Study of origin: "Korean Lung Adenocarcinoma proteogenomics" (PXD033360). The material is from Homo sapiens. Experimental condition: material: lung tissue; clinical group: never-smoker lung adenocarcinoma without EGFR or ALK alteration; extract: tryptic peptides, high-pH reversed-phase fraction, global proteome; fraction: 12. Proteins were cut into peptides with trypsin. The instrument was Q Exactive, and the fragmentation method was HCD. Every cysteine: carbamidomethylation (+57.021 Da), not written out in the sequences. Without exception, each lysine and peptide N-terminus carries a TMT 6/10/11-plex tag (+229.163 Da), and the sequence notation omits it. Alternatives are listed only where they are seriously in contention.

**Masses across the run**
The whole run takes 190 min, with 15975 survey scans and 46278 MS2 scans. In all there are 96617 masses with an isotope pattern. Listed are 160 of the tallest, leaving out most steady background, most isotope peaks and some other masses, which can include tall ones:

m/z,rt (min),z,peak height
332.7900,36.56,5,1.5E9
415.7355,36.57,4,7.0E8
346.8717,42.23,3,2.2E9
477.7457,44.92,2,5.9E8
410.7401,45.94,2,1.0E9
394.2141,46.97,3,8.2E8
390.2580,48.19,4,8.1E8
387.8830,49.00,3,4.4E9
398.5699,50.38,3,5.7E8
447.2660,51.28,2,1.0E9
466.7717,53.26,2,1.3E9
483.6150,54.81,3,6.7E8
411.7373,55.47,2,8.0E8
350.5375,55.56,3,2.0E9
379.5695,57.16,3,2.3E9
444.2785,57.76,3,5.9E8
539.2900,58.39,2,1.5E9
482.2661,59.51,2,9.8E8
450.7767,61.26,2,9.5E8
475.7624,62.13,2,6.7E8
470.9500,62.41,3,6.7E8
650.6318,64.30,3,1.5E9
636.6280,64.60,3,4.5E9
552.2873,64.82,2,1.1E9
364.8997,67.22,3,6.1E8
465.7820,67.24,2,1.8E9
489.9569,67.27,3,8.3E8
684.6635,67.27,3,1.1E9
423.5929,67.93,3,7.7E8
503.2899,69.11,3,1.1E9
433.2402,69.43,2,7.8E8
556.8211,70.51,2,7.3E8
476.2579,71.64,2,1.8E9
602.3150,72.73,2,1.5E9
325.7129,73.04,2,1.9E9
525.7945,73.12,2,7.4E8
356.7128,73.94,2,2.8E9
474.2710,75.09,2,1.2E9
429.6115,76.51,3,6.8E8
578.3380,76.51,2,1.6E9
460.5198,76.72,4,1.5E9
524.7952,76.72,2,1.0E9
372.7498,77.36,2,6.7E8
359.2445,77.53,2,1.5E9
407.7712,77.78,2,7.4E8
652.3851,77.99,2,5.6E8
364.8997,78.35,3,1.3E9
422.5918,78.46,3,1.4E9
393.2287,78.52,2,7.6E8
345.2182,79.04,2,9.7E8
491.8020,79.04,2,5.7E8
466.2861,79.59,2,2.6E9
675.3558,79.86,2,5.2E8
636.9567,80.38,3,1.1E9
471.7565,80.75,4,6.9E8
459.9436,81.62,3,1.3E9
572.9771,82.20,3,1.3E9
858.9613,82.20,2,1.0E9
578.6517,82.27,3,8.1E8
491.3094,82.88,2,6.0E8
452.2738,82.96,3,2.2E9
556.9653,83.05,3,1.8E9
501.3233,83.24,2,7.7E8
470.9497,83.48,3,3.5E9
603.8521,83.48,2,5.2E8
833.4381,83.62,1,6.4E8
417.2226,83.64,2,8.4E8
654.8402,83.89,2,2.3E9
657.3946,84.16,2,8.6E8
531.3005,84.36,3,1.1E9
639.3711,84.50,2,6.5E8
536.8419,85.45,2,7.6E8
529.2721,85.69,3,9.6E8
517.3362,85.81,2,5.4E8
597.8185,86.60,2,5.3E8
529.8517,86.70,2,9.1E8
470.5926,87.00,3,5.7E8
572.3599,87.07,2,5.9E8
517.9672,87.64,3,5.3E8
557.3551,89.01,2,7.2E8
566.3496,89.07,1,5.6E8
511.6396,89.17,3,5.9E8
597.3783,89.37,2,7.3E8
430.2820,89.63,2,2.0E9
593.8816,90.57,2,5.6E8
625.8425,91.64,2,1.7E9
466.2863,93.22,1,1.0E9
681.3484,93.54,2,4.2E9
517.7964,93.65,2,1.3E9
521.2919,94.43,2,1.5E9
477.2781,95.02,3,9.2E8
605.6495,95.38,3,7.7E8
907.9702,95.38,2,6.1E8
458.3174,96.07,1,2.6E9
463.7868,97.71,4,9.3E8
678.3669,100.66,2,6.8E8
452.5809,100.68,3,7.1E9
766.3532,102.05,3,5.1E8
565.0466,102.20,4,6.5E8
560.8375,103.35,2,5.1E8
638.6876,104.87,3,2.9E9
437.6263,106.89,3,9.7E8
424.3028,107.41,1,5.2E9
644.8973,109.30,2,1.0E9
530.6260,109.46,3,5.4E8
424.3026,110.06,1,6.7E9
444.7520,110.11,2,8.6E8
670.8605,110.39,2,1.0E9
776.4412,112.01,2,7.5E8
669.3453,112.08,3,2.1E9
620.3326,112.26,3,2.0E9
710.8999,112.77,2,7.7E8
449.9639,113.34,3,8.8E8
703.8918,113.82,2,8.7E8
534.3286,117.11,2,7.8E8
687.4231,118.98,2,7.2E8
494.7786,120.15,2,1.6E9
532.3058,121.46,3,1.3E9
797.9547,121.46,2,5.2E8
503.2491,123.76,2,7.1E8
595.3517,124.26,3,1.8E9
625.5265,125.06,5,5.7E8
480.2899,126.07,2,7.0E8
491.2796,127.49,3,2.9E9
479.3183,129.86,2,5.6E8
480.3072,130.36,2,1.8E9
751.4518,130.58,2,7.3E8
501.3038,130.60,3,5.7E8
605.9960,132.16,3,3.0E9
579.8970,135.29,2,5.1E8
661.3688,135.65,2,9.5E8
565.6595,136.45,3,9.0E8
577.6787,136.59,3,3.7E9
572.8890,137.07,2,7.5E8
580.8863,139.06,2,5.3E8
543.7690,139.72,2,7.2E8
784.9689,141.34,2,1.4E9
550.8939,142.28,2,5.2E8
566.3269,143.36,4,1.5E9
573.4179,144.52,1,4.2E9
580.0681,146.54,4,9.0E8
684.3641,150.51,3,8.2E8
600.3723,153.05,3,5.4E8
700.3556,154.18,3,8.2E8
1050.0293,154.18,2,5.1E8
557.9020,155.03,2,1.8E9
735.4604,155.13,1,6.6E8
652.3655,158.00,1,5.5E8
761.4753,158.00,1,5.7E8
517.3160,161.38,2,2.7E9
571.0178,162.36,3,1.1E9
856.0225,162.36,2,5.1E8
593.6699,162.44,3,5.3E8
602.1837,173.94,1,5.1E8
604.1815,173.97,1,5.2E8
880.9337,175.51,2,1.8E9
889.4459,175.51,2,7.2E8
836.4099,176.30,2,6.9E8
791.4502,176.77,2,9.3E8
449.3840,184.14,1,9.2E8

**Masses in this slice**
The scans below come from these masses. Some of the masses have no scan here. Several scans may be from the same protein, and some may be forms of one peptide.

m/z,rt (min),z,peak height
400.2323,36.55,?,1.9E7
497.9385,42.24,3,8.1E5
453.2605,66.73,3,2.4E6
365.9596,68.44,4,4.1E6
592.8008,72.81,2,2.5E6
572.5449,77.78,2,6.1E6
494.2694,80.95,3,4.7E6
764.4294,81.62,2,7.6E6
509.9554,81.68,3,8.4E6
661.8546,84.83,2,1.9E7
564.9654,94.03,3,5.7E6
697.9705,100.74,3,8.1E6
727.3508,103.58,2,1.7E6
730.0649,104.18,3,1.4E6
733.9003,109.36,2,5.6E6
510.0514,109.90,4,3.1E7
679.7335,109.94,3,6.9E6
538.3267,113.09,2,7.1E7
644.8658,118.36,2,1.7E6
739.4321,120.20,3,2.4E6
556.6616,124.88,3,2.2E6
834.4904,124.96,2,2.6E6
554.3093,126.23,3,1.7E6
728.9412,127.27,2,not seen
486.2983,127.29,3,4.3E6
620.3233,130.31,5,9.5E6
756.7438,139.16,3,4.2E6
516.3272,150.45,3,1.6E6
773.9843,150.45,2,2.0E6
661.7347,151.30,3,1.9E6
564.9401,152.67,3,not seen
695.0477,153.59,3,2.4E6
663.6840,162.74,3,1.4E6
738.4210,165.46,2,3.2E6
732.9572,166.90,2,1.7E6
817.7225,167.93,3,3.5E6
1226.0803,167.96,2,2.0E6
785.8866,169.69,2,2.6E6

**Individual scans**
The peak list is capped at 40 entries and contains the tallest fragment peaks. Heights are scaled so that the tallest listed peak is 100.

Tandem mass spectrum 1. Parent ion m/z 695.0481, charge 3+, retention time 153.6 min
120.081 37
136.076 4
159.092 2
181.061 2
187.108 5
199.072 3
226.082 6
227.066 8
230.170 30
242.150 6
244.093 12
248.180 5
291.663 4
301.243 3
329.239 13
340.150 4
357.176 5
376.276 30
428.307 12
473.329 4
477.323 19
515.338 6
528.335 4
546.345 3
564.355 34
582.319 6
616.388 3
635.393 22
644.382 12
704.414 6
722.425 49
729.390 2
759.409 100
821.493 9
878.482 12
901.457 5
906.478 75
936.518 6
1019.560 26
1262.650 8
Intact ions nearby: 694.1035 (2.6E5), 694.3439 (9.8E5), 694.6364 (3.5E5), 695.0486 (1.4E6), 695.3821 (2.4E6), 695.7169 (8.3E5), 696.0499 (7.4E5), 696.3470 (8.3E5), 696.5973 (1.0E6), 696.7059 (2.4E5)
Best candidate: VVSEDFLQDVSASTK, 99%
Interpreted peaks: [(376.276, "y1"), (477.323, "y2"), (564.355, "y3"), (635.393, "y4"), (722.425, "y5"), (821.493, "y6"), (936.518, "y7"), (329.239, "b1"), (428.307, "b2"), (515.338, "b3"), (644.382, "b4"), (759.409, "b5"), (906.478, "b6"), (1019.560, "b7"), (1262.650, "b9"), (546.345, "y3-H2O"), (704.414, "y5-H2O"), (301.243, "a1"), (616.388, "a4"), (878.482, "a6"), (187.108, "internal VS"), (242.150, "internal LQ"), (244.093, "internal QD"), (357.176, "internal LQD"), (120.081, "imm F"), (230.170, "tag ion")]

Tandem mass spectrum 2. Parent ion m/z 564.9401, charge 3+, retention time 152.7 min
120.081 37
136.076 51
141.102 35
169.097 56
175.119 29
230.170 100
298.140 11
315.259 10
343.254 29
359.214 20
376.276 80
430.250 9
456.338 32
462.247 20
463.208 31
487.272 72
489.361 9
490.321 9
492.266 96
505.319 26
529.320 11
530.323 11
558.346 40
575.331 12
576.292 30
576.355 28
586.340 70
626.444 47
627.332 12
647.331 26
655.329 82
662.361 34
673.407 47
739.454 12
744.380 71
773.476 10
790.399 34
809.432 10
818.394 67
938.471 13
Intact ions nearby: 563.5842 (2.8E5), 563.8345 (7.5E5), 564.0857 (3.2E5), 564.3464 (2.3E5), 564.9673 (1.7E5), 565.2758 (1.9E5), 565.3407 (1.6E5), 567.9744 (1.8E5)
Best candidate: FDYYMPAIAGCR, 99%
Interpreted peaks: [(175.119, "y1"), (463.208, "y4"), (576.292, "y5"), (647.331, "y6"), (744.380, "y7"), (492.266, "b2"), (655.329, "b3"), (818.394, "b4"), (627.332, "a3"), (790.399, "a4"), (120.081, "imm F"), (136.076, "imm Y"), (230.170, "tag ion")]

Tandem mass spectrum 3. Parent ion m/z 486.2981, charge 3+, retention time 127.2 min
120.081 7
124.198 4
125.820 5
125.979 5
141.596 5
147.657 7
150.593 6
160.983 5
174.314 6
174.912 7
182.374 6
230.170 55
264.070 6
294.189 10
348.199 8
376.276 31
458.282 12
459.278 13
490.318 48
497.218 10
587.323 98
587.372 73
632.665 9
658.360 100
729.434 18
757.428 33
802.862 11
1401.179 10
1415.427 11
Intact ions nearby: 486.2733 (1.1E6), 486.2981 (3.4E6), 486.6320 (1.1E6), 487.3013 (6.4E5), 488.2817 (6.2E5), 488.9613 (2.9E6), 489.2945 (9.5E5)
Best candidate: EIDAVLPNK, 99%
Interpreted peaks: [(376.276, "y1"), (490.318, "y2"), (587.372, "y3"), (294.189, "y3 2+"), (587.323, "b3"), (658.360, "b4"), (757.428, "b5"), (729.434, "a5"), (230.170, "tag ion")]

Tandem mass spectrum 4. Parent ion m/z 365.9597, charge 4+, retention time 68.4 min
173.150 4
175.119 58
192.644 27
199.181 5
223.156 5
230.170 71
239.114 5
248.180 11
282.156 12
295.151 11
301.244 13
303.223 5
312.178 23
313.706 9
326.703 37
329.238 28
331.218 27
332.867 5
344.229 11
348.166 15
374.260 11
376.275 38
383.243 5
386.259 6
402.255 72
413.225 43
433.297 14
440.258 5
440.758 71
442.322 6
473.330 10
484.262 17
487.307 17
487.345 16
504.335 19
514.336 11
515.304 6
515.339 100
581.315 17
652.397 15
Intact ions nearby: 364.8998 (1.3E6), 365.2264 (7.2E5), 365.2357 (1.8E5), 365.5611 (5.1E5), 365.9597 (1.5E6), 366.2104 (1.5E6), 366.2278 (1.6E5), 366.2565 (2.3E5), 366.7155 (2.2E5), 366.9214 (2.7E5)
Best candidate: TAIHIDPATHR, 99%
Interpreted peaks: [(175.119, "y1"), (312.178, "y2"), (413.225, "y3"), (484.262, "y4"), (581.315, "y5"), (331.218, "b1"), (402.255, "b2"), (515.339, "b3"), (652.397, "b4"), (326.703, "b4 2+"), (383.243, "b5 2+"), (440.758, "b6 2+"), (295.151, "y2-NH3"), (282.156, "y5-H2O 2+"), (303.223, "a1"), (374.260, "a2"), (487.345, "a3"), (239.114, "internal TH"), (230.170, "tag ion")]

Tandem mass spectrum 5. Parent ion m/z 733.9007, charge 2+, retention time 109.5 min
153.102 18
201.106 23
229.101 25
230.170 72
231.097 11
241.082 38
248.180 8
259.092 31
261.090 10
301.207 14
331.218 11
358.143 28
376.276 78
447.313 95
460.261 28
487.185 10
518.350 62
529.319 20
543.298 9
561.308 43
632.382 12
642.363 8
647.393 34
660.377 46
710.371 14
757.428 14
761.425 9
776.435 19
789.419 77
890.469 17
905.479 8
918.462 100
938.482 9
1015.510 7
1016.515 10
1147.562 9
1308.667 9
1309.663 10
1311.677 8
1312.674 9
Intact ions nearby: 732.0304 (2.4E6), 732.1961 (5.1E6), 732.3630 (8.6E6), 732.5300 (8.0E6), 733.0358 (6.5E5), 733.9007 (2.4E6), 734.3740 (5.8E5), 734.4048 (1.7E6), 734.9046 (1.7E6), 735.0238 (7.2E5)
Best candidate: ALDLDSSCK, 90%
Interpreted peaks: [(376.276, "y1"), (710.371, "y4"), (938.482, "y6"), (301.207, "b1"), (529.319, "b3"), (757.428, "b5"), (230.170, "tag ion")]

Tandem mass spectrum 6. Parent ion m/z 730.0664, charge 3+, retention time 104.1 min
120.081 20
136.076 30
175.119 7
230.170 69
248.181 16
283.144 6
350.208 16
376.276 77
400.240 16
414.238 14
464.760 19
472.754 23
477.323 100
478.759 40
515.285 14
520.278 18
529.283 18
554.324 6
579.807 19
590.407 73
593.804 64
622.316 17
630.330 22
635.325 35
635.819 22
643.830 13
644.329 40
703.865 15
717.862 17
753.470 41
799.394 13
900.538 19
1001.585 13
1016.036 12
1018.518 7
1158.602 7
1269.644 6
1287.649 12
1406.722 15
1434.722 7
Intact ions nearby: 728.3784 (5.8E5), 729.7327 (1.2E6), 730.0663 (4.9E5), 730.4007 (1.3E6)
Best candidate: RGQQQETETFYLTK selected as M+1, 99%
Interpreted peaks: [(376.276, "y1"), (477.323, "y2"), (590.407, "y3"), (753.470, "y4"), (900.538, "y5"), (1001.585, "y6"), (350.208, "b4 2+"), (414.238, "b5 2+"), (478.759, "b6 2+"), (529.283, "b7 2+"), (593.804, "b8 2+"), (1287.649, "b9"), (644.329, "b9 2+"), (1434.722, "b10"), (717.862, "b10 2+"), (799.394, "b11 2+"), (554.324, "b3-NH3"), (520.278, "b7-H2O 2+"), (1269.644, "b9-H2O"), (635.325, "b9-H2O 2+"), (635.819, "b9-NH3 2+"), (1406.722, "a10"), (120.081, "imm F"), (136.076, "imm Y"), (230.170, "tag ion")]

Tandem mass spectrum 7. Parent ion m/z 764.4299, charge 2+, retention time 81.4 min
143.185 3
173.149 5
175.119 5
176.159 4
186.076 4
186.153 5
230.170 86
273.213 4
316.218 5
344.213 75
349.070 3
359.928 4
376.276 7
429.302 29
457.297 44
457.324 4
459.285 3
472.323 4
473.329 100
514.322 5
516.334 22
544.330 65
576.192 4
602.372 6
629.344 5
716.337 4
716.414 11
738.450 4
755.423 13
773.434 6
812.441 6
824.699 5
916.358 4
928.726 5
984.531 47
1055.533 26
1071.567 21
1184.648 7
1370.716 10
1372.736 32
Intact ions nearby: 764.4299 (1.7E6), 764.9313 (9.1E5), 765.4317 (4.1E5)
Best candidate: NLSPNGGGEPK, 99%
Interpreted peaks: [(376.276, "y1"), (473.329, "y2"), (602.372, "y3"), (716.414, "y5"), (773.434, "y6"), (984.531, "y8"), (1071.567, "y9"), (1184.648, "y10"), (344.213, "b1"), (457.297, "b2"), (544.330, "b3"), (755.423, "b5"), (812.441, "b6"), (1055.533, "b9"), (316.218, "a1"), (429.302, "a2"), (516.334, "a3"), (230.170, "tag ion")]

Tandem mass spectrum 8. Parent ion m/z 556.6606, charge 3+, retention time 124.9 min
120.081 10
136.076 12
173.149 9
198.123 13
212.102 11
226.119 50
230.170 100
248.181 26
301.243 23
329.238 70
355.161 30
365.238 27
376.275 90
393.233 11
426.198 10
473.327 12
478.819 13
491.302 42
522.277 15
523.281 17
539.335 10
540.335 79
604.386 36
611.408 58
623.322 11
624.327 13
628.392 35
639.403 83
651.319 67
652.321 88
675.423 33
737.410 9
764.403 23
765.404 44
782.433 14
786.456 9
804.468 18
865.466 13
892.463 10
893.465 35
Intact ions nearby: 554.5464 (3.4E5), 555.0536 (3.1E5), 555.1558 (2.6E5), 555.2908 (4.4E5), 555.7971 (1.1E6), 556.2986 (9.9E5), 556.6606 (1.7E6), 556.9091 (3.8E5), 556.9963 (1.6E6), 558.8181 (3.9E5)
Best candidate: VPNVPQEALDK, 99%
Interpreted peaks: [(376.275, "y1"), (491.302, "y2"), (604.386, "y3"), (675.423, "y4"), (804.468, "y5"), (329.238, "b1"), (540.335, "b3"), (639.403, "b4"), (786.456, "y5-H2O"), (301.243, "a1"), (611.408, "a4"), (355.161, "internal PQE"), (426.198, "internal PQEA"), (230.170, "tag ion")]

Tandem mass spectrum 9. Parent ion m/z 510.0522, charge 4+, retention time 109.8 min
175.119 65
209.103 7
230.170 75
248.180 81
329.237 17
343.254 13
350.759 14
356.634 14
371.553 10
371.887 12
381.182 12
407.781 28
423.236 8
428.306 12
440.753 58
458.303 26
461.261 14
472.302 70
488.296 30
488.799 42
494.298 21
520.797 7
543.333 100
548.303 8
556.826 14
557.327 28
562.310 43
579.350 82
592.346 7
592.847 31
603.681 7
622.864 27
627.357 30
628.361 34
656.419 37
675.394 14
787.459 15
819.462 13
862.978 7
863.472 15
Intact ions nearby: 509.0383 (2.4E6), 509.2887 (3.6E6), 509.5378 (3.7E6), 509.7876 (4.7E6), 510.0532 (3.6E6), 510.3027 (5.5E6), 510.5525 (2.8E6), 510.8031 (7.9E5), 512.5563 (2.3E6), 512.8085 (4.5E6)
Best candidate: IKNEVDSTLTFRR, 99%
Interpreted peaks: [(175.119, "y1"), (440.753, "y7 2+"), (343.254, "b1"), (350.759, "b2 2+"), (407.781, "b3 2+"), (472.302, "b4 2+"), (579.350, "b6 2+"), (622.864, "b7 2+"), (461.261, "y3-NH3"), (562.310, "y4-NH3"), (675.394, "y5-NH3"), (863.472, "y7-NH3"), (230.170, "tag ion")]

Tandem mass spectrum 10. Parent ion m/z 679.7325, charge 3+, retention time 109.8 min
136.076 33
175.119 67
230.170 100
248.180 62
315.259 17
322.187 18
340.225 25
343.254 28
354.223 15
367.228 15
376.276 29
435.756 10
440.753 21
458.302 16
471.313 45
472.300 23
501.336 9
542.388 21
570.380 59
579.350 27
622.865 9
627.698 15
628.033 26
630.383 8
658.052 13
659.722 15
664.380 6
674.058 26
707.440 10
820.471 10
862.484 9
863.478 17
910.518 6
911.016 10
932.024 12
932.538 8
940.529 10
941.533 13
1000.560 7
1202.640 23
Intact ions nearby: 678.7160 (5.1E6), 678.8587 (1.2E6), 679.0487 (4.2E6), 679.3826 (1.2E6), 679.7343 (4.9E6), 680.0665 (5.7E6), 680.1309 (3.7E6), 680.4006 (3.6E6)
Same neutral mass as scan 9, at another charge and at about the same time. Recurring here: scan 9's b1, b4 2+, b6 2+, b7 2+, y1 and y7 2+.
Best candidate: IKNEVDSTLTFRR, 90%
Interpreted peaks: [(175.119, "y1"), (440.753, "y7 2+"), (343.254, "b1"), (472.300, "b4 2+"), (579.350, "b6 2+"), (622.865, "b7 2+"), (862.484, "y7-H2O"), (863.478, "y7-NH3"), (664.380, "b8-H2O 2+"), (315.259, "a1"), (674.058, "parent-NH3 3+"), (230.170, "tag ion")]

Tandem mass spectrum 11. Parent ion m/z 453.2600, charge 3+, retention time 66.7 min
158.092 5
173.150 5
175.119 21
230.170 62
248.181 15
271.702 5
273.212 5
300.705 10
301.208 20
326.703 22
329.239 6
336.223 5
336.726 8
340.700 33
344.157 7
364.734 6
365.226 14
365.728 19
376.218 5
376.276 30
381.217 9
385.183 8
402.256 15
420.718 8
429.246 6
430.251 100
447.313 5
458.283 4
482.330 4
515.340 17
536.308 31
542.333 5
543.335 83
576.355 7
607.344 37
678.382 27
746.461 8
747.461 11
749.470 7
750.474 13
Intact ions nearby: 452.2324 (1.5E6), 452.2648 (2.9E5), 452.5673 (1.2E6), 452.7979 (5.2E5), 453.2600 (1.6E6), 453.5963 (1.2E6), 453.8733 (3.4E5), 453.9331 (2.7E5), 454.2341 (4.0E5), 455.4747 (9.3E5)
Best candidate: AEIHAACK, 99%
Interpreted peaks: [(376.276, "y1"), (536.308, "y2"), (607.344, "y3"), (678.382, "y4"), (301.208, "b1"), (430.251, "b2"), (543.335, "b3"), (340.700, "b4 2+"), (376.218, "b5 2+"), (273.212, "a1"), (402.256, "a2"), (515.340, "a3"), (230.170, "tag ion")]

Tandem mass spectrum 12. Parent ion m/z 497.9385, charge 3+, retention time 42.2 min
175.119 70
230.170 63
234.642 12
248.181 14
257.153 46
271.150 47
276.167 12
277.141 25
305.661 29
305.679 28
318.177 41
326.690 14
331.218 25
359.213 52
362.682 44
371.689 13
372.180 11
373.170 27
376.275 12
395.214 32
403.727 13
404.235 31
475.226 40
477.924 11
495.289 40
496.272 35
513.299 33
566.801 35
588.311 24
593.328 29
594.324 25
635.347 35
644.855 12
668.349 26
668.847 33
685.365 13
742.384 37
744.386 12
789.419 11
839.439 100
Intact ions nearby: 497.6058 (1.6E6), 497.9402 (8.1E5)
Best candidate: EHRPGPIGNER selected as M+1, 99%
Interpreted peaks: [(175.119, "y1"), (475.226, "y4"), (588.311, "y5"), (685.365, "y6"), (742.384, "y7"), (839.439, "y8"), (566.801, "y10 2+"), (359.213, "b1"), (496.272, "b2"), (326.690, "b3 2+"), (403.727, "b5 2+"), (594.324, "b9 2+"), (635.347, "b3-NH3"), (318.177, "b3-NH3 2+"), (789.419, "b5-NH3"), (395.214, "b5-NH3 2+"), (331.218, "a1"), (230.170, "tag ion")]

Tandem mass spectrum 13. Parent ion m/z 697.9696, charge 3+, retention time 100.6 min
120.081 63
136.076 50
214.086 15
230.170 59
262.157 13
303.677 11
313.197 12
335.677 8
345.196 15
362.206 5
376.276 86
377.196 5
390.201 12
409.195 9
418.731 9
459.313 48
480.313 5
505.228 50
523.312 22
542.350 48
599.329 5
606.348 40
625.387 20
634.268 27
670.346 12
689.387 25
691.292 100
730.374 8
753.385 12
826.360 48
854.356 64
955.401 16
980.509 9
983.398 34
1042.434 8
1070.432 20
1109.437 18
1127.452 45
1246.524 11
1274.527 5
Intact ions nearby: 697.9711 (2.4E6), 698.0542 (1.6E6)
Best candidate: unassigned

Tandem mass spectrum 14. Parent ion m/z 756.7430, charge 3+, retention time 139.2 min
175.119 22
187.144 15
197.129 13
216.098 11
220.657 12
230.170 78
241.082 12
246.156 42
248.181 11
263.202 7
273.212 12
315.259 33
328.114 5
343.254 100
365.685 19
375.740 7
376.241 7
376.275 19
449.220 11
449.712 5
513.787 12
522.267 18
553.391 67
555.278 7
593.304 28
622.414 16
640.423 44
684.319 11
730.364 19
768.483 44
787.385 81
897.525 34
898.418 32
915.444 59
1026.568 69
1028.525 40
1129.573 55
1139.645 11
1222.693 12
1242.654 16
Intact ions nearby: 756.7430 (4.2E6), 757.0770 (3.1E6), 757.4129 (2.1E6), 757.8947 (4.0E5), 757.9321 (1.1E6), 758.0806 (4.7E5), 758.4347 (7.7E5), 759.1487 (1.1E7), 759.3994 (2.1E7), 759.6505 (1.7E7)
Best candidate: IPLSQEEITLQGHAFEAR, 99%
Interpreted peaks: [(175.119, "y1"), (246.156, "y2"), (522.267, "y4"), (593.304, "y5"), (730.364, "y6"), (365.685, "y6 2+"), (787.385, "y7"), (915.444, "y8"), (1028.525, "y9"), (1129.573, "y10"), (1242.654, "y11"), (343.254, "b1"), (553.391, "b3"), (640.423, "b4"), (768.483, "b5"), (897.525, "b6"), (1026.568, "b7"), (1139.645, "b8"), (898.418, "y8-NH3"), (449.220, "y8-H2O 2+"), (449.712, "y8-NH3 2+"), (622.414, "b4-H2O"), (1222.693, "b9-H2O"), (315.259, "a1"), (216.098, "internal SQ"), (555.278, "internal PLSQE"), (684.319, "internal PLSQEE"), (230.170, "tag ion")]

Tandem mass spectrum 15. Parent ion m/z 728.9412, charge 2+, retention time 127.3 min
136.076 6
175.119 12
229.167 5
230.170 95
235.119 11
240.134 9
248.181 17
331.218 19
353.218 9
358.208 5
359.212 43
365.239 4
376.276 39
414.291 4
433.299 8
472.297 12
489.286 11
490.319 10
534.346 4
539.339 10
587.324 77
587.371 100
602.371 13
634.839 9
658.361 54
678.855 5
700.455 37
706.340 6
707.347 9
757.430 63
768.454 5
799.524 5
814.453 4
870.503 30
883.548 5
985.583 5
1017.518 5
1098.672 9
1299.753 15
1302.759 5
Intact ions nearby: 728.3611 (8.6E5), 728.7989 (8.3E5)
The same neutral mass as scan 3, at another charge and at about the same time. Shared peaks include that scan's b3, b4, b5, y1, y2 and y3.
Best candidate: EIDAVLPNK, 99%
Interpreted peaks: [(376.276, "y1"), (490.319, "y2"), (587.371, "y3"), (700.455, "y4"), (799.524, "y5"), (985.583, "y7"), (1098.672, "y8"), (359.212, "b1"), (472.297, "b2"), (587.324, "b3"), (658.361, "b4"), (757.430, "b5"), (331.218, "a1"), (230.170, "tag ion")]

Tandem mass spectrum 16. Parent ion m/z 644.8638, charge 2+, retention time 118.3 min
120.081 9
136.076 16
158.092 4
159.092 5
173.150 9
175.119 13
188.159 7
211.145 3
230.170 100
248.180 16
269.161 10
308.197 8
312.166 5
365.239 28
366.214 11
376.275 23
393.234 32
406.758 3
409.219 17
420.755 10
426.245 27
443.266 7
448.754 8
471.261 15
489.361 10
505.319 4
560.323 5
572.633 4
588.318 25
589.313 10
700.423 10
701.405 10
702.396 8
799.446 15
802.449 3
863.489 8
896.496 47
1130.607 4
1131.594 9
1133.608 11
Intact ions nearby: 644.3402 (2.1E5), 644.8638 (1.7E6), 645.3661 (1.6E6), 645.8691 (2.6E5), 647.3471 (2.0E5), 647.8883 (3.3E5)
Best candidate: YPPLYPPGR, 99%
Interpreted peaks: [(175.119, "y1"), (426.245, "y4"), (589.313, "y5"), (702.396, "y6"), (799.446, "y7"), (896.496, "y8"), (448.754, "y8 2+"), (393.234, "b1"), (700.423, "b4"), (863.489, "b5"), (158.092, "y1-NH3"), (312.166, "y3-NH3"), (409.219, "y4-NH3"), (365.239, "a1"), (211.145, "internal PL"), (308.197, "internal PPL"), (471.261, "internal PPLY"), (136.076, "imm Y"), (230.170, "tag ion")]

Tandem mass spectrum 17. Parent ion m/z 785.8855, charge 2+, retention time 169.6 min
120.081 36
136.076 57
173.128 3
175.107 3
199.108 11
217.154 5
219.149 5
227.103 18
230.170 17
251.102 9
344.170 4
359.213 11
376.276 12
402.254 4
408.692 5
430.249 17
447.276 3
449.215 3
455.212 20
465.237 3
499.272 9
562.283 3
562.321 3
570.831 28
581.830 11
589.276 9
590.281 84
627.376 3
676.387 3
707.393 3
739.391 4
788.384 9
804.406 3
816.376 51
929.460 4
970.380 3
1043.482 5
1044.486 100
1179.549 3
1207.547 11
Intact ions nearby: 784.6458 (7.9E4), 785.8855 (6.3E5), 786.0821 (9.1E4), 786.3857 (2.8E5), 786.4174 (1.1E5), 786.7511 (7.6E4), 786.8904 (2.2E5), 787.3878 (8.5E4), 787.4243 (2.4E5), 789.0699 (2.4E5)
Best candidate: EACPELDYFVV, 99%
Interpreted peaks: [(217.154, "y2"), (359.213, "b1"), (430.249, "b2"), (590.281, "b3"), (816.376, "b5"), (929.460, "b6"), (1044.486, "b7"), (1207.547, "b8"), (402.254, "a2"), (562.283, "a3"), (788.384, "a5"), (1179.549, "a8"), (199.108, "internal PE-CO"), (227.103, "internal PE"), (455.212, "internal PELD"), (120.081, "imm F"), (136.076, "imm Y"), (230.170, "tag ion")]

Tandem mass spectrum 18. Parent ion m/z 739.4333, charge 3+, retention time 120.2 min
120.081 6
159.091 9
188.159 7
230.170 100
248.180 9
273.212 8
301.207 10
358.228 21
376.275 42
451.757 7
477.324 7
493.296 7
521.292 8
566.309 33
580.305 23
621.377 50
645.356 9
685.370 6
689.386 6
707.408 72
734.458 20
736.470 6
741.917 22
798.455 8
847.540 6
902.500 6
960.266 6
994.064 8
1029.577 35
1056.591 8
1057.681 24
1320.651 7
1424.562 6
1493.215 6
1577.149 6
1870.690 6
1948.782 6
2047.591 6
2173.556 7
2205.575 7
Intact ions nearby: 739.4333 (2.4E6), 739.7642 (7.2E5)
Best candidate: ALCATRQEPLLIGSTK, 99%
Interpreted peaks: [(376.275, "y1"), (477.324, "y2"), (621.377, "y4"), (734.458, "y5"), (847.540, "y6"), (1057.681, "y8"), (301.207, "b1"), (645.356, "b4"), (902.500, "b6"), (451.757, "b6 2+"), (580.305, "b8 2+"), (685.370, "b10 2+"), (741.917, "b11 2+"), (798.455, "b12 2+"), (273.212, "a1"), (230.170, "tag ion")]

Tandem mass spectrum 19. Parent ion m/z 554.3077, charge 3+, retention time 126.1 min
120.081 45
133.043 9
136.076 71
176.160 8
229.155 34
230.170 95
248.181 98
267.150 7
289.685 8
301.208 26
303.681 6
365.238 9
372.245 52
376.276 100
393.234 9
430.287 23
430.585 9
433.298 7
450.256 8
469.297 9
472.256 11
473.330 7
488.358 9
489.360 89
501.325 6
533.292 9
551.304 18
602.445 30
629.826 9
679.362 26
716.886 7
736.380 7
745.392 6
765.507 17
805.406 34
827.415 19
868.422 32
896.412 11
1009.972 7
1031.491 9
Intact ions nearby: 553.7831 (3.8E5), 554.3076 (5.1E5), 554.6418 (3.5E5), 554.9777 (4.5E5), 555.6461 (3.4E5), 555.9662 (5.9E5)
Best candidate: YGTQGCYLLK, 99%
Interpreted peaks: [(376.276, "y1"), (489.360, "y2"), (602.445, "y3"), (765.507, "y4"), (393.234, "b1"), (450.256, "b2"), (551.304, "b3"), (679.362, "b4"), (736.380, "b5"), (896.412, "b6"), (533.292, "b3-H2O"), (365.238, "a1"), (868.422, "a6"), (133.043, "imm C(cam)"), (136.076, "imm Y"), (230.170, "tag ion")]

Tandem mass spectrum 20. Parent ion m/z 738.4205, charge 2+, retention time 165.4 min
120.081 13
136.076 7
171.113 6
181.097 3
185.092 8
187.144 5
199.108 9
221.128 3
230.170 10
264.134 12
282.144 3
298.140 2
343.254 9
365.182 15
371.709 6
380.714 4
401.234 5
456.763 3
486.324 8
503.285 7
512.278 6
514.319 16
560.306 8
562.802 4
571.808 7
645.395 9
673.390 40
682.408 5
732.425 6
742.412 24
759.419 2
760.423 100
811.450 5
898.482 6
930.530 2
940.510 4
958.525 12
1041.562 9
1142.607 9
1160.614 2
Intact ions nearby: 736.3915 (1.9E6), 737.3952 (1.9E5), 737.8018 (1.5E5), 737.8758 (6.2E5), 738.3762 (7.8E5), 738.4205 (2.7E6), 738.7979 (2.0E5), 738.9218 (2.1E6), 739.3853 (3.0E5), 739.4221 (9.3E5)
Best candidate: ICGLSPTTTLAI, 99%
Interpreted peaks: [(343.254, "b1"), (503.285, "b2"), (560.306, "b3"), (673.390, "b4"), (760.423, "b5"), (958.525, "b7"), (1160.614, "b9"), (742.412, "b5-H2O"), (940.510, "b7-H2O"), (1041.562, "b8-H2O"), (1142.607, "b9-H2O"), (645.395, "a4"), (732.425, "a5"), (930.530, "a7"), (171.113, "internal GL"), (181.097, "internal PT-H2O"), (185.092, "internal SP"), (199.108, "internal PT"), (230.170, "tag ion")]

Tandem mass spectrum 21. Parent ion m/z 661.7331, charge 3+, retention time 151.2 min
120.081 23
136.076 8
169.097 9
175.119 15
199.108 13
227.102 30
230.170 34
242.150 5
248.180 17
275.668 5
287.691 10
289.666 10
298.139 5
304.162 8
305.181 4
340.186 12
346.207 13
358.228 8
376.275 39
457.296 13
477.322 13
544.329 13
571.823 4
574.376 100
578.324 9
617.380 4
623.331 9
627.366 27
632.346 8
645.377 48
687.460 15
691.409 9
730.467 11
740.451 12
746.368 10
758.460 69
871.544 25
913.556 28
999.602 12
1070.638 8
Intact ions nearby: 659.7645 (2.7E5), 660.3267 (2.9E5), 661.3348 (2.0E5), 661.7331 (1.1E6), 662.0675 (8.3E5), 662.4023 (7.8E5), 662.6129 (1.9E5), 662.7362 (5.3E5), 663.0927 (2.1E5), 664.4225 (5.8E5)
Best candidate: GAVSTLLQAPELPTK, 99%
Interpreted peaks: [(376.275, "y1"), (477.322, "y2"), (574.376, "y3"), (287.691, "y3 2+"), (687.460, "y4"), (913.556, "y6"), (358.228, "b2"), (457.296, "b3"), (544.329, "b4"), (645.377, "b5"), (758.460, "b6"), (871.544, "b7"), (999.602, "b8"), (1070.638, "b9"), (627.366, "b5-H2O"), (740.451, "b6-H2O"), (617.380, "a5"), (730.467, "a6"), (169.097, "internal AP"), (199.108, "internal PT"), (227.102, "internal PE"), (242.150, "internal LQ"), (298.139, "internal APE"), (340.186, "internal PEL"), (230.170, "tag ion")]

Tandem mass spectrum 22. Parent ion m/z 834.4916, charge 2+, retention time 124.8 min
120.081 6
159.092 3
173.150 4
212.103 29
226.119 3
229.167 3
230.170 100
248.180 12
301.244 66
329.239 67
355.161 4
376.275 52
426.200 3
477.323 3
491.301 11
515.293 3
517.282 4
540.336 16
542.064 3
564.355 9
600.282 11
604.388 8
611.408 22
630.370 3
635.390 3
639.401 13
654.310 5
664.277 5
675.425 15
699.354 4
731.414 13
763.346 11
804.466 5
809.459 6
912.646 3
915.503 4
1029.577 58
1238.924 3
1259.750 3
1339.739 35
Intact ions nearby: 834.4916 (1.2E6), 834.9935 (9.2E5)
The same neutral mass as scan 8, in a different charge state and at about the same time. The peaks in common include that scan's b1, b3, b4, y1, y2, y3, y4 and y5.
Best candidate: VPNVPQEALDK, 99%
Interpreted peaks: [(376.275, "y1"), (491.301, "y2"), (604.388, "y3"), (675.425, "y4"), (804.466, "y5"), (1029.577, "y7"), (515.293, "y7 2+"), (1339.739, "y10"), (329.239, "b1"), (540.336, "b3"), (639.401, "b4"), (915.503, "y6-NH3"), (301.244, "a1"), (611.408, "a4"), (212.103, "internal PN"), (226.119, "internal PQ"), (355.161, "internal PQE"), (426.200, "internal PQEA"), (654.310, "internal PQEALD"), (230.170, "tag ion")]

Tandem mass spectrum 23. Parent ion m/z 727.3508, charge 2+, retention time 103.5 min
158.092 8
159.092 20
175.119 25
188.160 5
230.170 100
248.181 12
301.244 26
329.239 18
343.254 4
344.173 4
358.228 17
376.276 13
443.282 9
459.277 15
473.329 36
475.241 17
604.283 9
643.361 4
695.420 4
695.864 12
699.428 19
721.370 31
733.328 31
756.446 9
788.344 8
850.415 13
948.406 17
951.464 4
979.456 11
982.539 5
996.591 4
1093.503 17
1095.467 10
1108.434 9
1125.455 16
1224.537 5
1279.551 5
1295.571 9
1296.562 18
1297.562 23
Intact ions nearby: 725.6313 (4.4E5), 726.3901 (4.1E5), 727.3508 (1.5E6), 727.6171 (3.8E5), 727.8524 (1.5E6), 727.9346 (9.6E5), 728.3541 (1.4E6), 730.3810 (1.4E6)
Best candidate: VNYDEENWR, 99%
Interpreted peaks: [(175.119, "y1"), (475.241, "y3"), (604.283, "y4"), (733.328, "y5"), (1125.455, "y8"), (329.239, "b1"), (443.282, "b2"), (721.370, "b4"), (850.415, "b5"), (979.456, "b6"), (1093.503, "b7"), (158.092, "y1-NH3"), (344.173, "y2-NH3"), (1108.434, "y8-NH3"), (301.244, "a1"), (951.464, "a6"), (159.092, "imm W"), (230.170, "tag ion")]

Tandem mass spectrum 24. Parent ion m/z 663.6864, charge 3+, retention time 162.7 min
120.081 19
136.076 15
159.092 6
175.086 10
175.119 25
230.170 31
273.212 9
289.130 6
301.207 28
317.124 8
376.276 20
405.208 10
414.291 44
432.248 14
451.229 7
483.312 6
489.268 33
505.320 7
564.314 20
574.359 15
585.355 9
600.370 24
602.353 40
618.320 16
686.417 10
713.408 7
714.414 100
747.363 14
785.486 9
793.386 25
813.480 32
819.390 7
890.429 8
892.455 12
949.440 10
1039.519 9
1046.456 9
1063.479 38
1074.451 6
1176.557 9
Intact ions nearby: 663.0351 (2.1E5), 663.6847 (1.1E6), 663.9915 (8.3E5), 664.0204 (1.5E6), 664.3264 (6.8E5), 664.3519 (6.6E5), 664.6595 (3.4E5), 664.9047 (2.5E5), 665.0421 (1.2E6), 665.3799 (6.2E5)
Best candidate: AIWNVINW[Oxidation]ENVTER, 90%
Interpreted peaks: [(175.119, "y1"), (405.208, "y3"), (618.320, "y5"), (747.363, "y6"), (949.440, "y7"), (1063.479, "y8"), (1176.557, "y9"), (301.207, "b1"), (414.291, "b2"), (600.370, "b3"), (714.414, "b4"), (813.480, "b5"), (1046.456, "y8-NH3"), (273.212, "a1"), (686.417, "a4"), (785.486, "a5"), (289.130, "internal NW[Oxidation]-CO"), (317.124, "internal NW[Oxidation]"), (159.092, "imm W"), (230.170, "tag ion")]

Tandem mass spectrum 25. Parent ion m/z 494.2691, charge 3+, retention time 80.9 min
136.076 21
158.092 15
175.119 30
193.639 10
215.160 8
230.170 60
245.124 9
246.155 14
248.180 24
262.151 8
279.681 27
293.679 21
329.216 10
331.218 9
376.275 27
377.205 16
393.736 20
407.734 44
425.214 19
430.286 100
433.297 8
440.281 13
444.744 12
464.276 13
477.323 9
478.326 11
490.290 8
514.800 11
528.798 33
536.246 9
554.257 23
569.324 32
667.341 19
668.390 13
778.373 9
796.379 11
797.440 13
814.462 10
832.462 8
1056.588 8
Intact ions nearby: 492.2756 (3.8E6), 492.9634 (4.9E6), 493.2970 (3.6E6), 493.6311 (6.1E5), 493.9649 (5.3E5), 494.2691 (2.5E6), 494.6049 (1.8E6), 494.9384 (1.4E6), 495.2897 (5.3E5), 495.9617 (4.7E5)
Best candidate: RAEVELEYSR, 99%
Interpreted peaks: [(175.119, "y1"), (262.151, "y2"), (425.214, "y3"), (554.257, "y4"), (667.341, "y5"), (796.379, "y6"), (193.639, "b1 2+"), (293.679, "b3 2+"), (814.462, "b5"), (407.734, "b5 2+"), (464.276, "b6 2+"), (1056.588, "b7"), (528.798, "b7 2+"), (158.092, "y1-NH3"), (245.124, "y2-NH3"), (536.246, "y4-H2O"), (778.373, "y6-H2O"), (440.281, "b2-NH3"), (569.324, "b3-NH3"), (668.390, "b4-NH3"), (797.440, "b5-NH3"), (136.076, "imm Y"), (230.170, "tag ion")]

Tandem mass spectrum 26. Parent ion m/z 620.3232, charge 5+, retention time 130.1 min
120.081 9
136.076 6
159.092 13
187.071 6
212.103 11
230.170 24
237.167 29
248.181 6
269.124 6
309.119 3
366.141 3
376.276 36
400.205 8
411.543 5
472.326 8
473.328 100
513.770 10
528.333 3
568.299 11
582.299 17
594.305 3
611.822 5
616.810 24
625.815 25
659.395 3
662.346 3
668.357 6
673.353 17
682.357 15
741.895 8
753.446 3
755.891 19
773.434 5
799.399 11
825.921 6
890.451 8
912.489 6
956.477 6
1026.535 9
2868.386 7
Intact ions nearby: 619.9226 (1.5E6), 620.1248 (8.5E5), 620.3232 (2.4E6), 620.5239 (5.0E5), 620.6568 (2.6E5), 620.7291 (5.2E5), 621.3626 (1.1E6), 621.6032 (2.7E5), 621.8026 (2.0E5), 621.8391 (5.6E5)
Best candidate: FNGGGHINHSIFWTNLSPNGGGEPK selected as M+2, 85%; or FNGGGHINHSIFWTNLSPN[Deamidated]GGGEPK selected as M+1, 15%
Interpreted peaks for the leading candidate: [(376.276, "y1"), (473.328, "y2"), (237.167, "y2 2+"), (659.395, "y4"), (773.434, "y6"), (662.346, "b5"), (799.399, "b6"), (400.205, "b6 2+"), (912.489, "b7"), (1026.535, "b8"), (513.770, "b8 2+"), (582.299, "b9 2+"), (625.815, "b10 2+"), (682.357, "b11 2+"), (755.891, "b12 2+"), (956.477, "b15 2+"), (616.810, "b10-H2O 2+"), (673.353, "b11-H2O 2+"), (890.451, "b14-H2O 2+"), (187.071, "internal GE"), (212.103, "internal PN"), (269.124, "internal PNG"), (120.081, "imm F"), (159.092, "imm W"), (230.170, "tag ion")]

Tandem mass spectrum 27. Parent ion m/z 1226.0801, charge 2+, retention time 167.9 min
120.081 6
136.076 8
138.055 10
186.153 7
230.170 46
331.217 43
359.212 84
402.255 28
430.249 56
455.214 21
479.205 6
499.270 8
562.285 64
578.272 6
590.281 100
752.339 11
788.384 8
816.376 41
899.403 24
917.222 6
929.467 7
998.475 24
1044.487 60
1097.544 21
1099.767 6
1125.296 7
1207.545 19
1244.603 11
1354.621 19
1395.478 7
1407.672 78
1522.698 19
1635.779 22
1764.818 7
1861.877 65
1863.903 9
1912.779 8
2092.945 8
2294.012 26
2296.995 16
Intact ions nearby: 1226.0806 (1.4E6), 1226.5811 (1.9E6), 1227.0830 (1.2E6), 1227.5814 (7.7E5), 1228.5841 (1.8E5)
Against scan 17, this peptide measures about 880.39 Da heavier. Recurring here: scan 17's b1, b2, b3, b5, b6, b7 and b8. Shifted by that mass: that scan's y2 to 1097.544 (y10 here).
Best candidate: EACPELDYFVVFSSVSCGR, 99%
Interpreted peaks: [(479.205, "y4"), (578.272, "y5"), (752.339, "y7"), (899.403, "y8"), (998.475, "y9"), (1097.544, "y10"), (1244.603, "y11"), (1407.672, "y12"), (1522.698, "y13"), (1635.779, "y14"), (1764.818, "y15"), (1861.877, "y16"), (2092.945, "y18"), (359.212, "b1"), (430.249, "b2"), (590.281, "b3"), (816.376, "b5"), (929.467, "b6"), (1044.487, "b7"), (1207.545, "b8"), (1354.621, "b9"), (331.217, "a1"), (402.255, "a2"), (562.285, "a3"), (788.384, "a5"), (455.214, "internal PELD"), (120.081, "imm F"), (136.076, "imm Y"), (230.170, "tag ion")]

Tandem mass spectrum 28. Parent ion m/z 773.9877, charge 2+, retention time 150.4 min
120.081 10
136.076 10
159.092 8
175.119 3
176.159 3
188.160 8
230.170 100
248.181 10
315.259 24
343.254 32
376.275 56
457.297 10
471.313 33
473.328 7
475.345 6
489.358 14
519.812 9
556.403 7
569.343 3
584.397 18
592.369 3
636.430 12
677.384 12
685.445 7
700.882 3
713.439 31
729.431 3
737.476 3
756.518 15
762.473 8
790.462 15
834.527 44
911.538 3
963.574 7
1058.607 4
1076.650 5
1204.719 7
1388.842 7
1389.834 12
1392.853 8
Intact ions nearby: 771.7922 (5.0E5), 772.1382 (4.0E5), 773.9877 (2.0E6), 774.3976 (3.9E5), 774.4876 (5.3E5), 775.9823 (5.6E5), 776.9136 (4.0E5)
Best candidate: IQLEPTFIK, 99%
Interpreted peaks: [(376.275, "y1"), (489.358, "y2"), (636.430, "y3"), (737.476, "y4"), (834.527, "y5"), (963.574, "y6"), (1076.650, "y7"), (1204.719, "y8"), (343.254, "b1"), (471.313, "b2"), (584.397, "b3"), (713.439, "b4"), (911.538, "b6"), (1058.607, "b7"), (315.259, "a1"), (556.403, "a3"), (685.445, "a4"), (120.081, "imm F"), (230.170, "tag ion")]

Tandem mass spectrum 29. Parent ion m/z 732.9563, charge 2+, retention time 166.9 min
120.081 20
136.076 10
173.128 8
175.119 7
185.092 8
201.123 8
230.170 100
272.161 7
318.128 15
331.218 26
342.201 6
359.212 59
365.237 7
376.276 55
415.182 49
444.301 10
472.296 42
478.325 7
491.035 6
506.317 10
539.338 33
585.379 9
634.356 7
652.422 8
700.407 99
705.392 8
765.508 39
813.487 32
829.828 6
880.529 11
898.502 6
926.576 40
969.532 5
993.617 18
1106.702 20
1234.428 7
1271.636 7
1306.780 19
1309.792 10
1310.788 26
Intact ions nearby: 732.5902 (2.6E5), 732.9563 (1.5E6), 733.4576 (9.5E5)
Best candidate: ELLDLLYK, 99%
Interpreted peaks: [(376.276, "y1"), (539.338, "y2"), (652.422, "y3"), (765.508, "y4"), (880.529, "y5"), (993.617, "y6"), (1106.702, "y7"), (359.212, "b1"), (472.296, "b2"), (585.379, "b3"), (700.407, "b4"), (813.487, "b5"), (926.576, "b6"), (331.218, "a1"), (444.301, "a2"), (342.201, "internal LLD"), (136.076, "imm Y"), (230.170, "tag ion")]

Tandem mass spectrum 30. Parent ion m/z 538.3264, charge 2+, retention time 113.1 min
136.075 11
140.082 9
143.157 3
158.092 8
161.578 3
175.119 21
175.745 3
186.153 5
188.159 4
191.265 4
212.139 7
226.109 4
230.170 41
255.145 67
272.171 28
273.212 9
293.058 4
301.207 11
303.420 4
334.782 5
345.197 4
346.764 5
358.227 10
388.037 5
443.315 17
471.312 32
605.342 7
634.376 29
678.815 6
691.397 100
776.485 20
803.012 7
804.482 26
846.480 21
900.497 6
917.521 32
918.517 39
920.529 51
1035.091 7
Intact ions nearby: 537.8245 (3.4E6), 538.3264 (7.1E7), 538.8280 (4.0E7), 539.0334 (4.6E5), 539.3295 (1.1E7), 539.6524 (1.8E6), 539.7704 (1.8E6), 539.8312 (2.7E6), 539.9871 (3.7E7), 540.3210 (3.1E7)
Best candidate: AGLYGLPR, 99%
Interpreted peaks: [(175.119, "y1"), (272.171, "y2"), (605.342, "y5"), (301.207, "b1"), (358.227, "b2"), (471.312, "b3"), (634.376, "b4"), (691.397, "b5"), (804.482, "b6"), (158.092, "y1-NH3"), (255.145, "y2-NH3"), (273.212, "a1"), (443.315, "a3"), (776.485, "a6"), (136.075, "imm Y"), (230.170, "tag ion")]

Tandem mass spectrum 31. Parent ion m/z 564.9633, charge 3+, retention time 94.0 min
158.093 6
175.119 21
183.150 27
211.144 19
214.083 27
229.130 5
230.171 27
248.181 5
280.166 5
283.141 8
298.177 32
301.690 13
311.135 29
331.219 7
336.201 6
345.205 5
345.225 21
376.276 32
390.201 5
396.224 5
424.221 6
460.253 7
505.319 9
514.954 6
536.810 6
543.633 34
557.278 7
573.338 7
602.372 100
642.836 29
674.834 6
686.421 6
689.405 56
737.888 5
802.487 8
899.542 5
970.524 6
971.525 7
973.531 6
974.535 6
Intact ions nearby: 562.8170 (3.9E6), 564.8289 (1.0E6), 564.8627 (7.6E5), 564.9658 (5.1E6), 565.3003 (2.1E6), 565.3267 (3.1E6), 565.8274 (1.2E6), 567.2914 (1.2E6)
Best candidate: EM[Oxidation]DRETLIDVAR, 90%
Interpreted peaks: [(175.119, "y1"), (345.225, "y3"), (460.253, "y4"), (573.338, "y5"), (686.421, "y6"), (536.810, "y9 2+"), (674.834, "b9 2+"), (158.093, "y1-NH3"), (229.130, "y2-NH3"), (557.278, "b3-CH4SO"), (331.219, "a1"), (543.633, "parent-CH4SO 3+"), (230.171, "tag ion")]

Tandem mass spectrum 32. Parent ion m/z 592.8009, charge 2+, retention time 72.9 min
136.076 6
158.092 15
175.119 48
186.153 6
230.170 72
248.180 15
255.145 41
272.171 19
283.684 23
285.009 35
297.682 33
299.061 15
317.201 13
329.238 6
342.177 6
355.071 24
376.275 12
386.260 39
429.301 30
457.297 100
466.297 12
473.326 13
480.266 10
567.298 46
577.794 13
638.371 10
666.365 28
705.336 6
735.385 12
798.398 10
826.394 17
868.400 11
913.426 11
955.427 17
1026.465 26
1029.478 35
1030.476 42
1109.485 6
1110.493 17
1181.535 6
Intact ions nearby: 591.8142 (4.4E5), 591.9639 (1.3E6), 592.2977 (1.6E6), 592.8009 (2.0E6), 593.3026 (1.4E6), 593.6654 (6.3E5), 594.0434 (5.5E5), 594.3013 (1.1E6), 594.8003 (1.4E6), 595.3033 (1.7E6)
Best candidate: SYSVCSPR, 99%
Interpreted peaks: [(175.119, "y1"), (272.171, "y2"), (705.336, "y6"), (868.400, "y7"), (317.201, "b1"), (480.266, "b2"), (567.298, "b3"), (666.365, "b4"), (826.394, "b5"), (913.426, "b6"), (158.092, "y1-NH3"), (255.145, "y2-NH3"), (342.177, "y3-NH3"), (638.371, "a4"), (798.398, "a5"), (136.076, "imm Y"), (230.170, "tag ion")]

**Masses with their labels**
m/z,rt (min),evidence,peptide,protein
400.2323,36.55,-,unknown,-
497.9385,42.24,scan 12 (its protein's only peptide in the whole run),EHRPGPIGNER selected as M+1,PRRC2B (rests on one peptide)
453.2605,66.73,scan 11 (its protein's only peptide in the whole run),AEIHAACK,RNASEH1 (rests on one peptide)
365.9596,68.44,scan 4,TAIHIDPATHR,FASN
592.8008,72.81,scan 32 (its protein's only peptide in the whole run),SYSVCSPR,INTS6 (rests on one peptide)
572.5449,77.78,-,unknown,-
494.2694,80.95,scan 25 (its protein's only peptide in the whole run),RAEVELEYSR,ARHGAP4 (rests on one peptide)
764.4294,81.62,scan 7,NLSPNGGGEPK,SOD2
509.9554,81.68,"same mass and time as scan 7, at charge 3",NLSPNGGGEPK,SOD2
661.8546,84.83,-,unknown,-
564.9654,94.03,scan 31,EM[Oxidation]DRETLIDVAR,CCT6A
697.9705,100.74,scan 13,unknown,-
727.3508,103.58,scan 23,VNYDEENWR,ANPEP
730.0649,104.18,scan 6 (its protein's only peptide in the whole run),RGQQQETETFYLTK selected as M+1,ARHGAP4 (rests on one peptide)
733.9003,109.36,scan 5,ALDLDSSCK,STIP1
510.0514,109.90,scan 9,IKNEVDSTLTFRR,SDHB
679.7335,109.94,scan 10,IKNEVDSTLTFRR,SDHB
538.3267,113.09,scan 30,AGLYGLPR,FASN
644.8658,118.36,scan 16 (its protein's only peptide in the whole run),YPPLYPPGR,DAGLB (rests on one peptide)
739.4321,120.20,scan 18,ALCATRQEPLLIGSTK,FASN
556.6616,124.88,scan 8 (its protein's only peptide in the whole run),VPNVPQEALDK,VWA8 (rests on one peptide)
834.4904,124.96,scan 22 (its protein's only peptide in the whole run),VPNVPQEALDK,VWA8 (rests on one peptide)
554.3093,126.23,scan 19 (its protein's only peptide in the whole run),YGTQGCYLLK,TRAPPC8 (rests on one peptide)
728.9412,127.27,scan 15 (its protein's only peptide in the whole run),EIDAVLPNK,CYP3A5 (or a close relative) (rests on one peptide)
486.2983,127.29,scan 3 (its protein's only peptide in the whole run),EIDAVLPNK,CYP3A5 (or a close relative) (rests on one peptide)
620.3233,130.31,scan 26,FNGGGHINHSIFWTNLSPNGGGEPK selected as M+2,SOD2
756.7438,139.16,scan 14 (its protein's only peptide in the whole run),IPLSQEEITLQGHAFEAR,MCCC1 (rests on one peptide)
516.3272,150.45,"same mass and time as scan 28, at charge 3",IQLEPTFIK,STIP1
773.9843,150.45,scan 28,IQLEPTFIK,STIP1
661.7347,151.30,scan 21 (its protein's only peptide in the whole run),GAVSTLLQAPELPTK,ABL1 (rests on one peptide)
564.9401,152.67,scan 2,FDYYMPAIAGCR,ADA
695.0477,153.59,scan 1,VVSEDFLQDVSASTK,PARP1
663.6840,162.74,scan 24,AIWNVINW[Oxidation]ENVTER,SOD2
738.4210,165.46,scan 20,ICGLSPTTTLAI,SEC23A
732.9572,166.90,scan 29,ELLDLLYK,ADA
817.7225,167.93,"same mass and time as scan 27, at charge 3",EACPELDYFVVFSSVSCGR,FASN
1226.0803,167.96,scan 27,EACPELDYFVVFSSVSCGR,FASN
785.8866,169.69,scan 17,EACPELDYFVV,FASN

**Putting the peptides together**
- Scans 2 and 29: 2 peptides of Adenosine deaminase (ADA, P00813). These scans cover residues 65-76 and 342-349 of its 363 residues.
- Scans 4, 17, 18, 27 and 30: 5 peptides of Fatty acid synthase (FASN, P49327). These scans cover residues 42-49, 311-326, 1053-1063 and 2008-2026 of its 2511 residues.
- Scans 5 and 28: 2 peptides of Stress-induced-phosphoprotein 1 (STIP1, P31948). These scans cover residues 421-429 and 454-462 of its 543 residues.
- Scans 6 and 25: 2 peptides of Rho GTPase-activating protein 4 (ARHGAP4, P98171). These scans cover residues 56-65 and 430-443 of its 946 residues.
- Scans 7, 24 and 26: 3 peptides of Superoxide dismutase [Mn], mitochondrial (SOD2, P04179). These scans cover residues 90-114 and 203-216 of its 222 residues.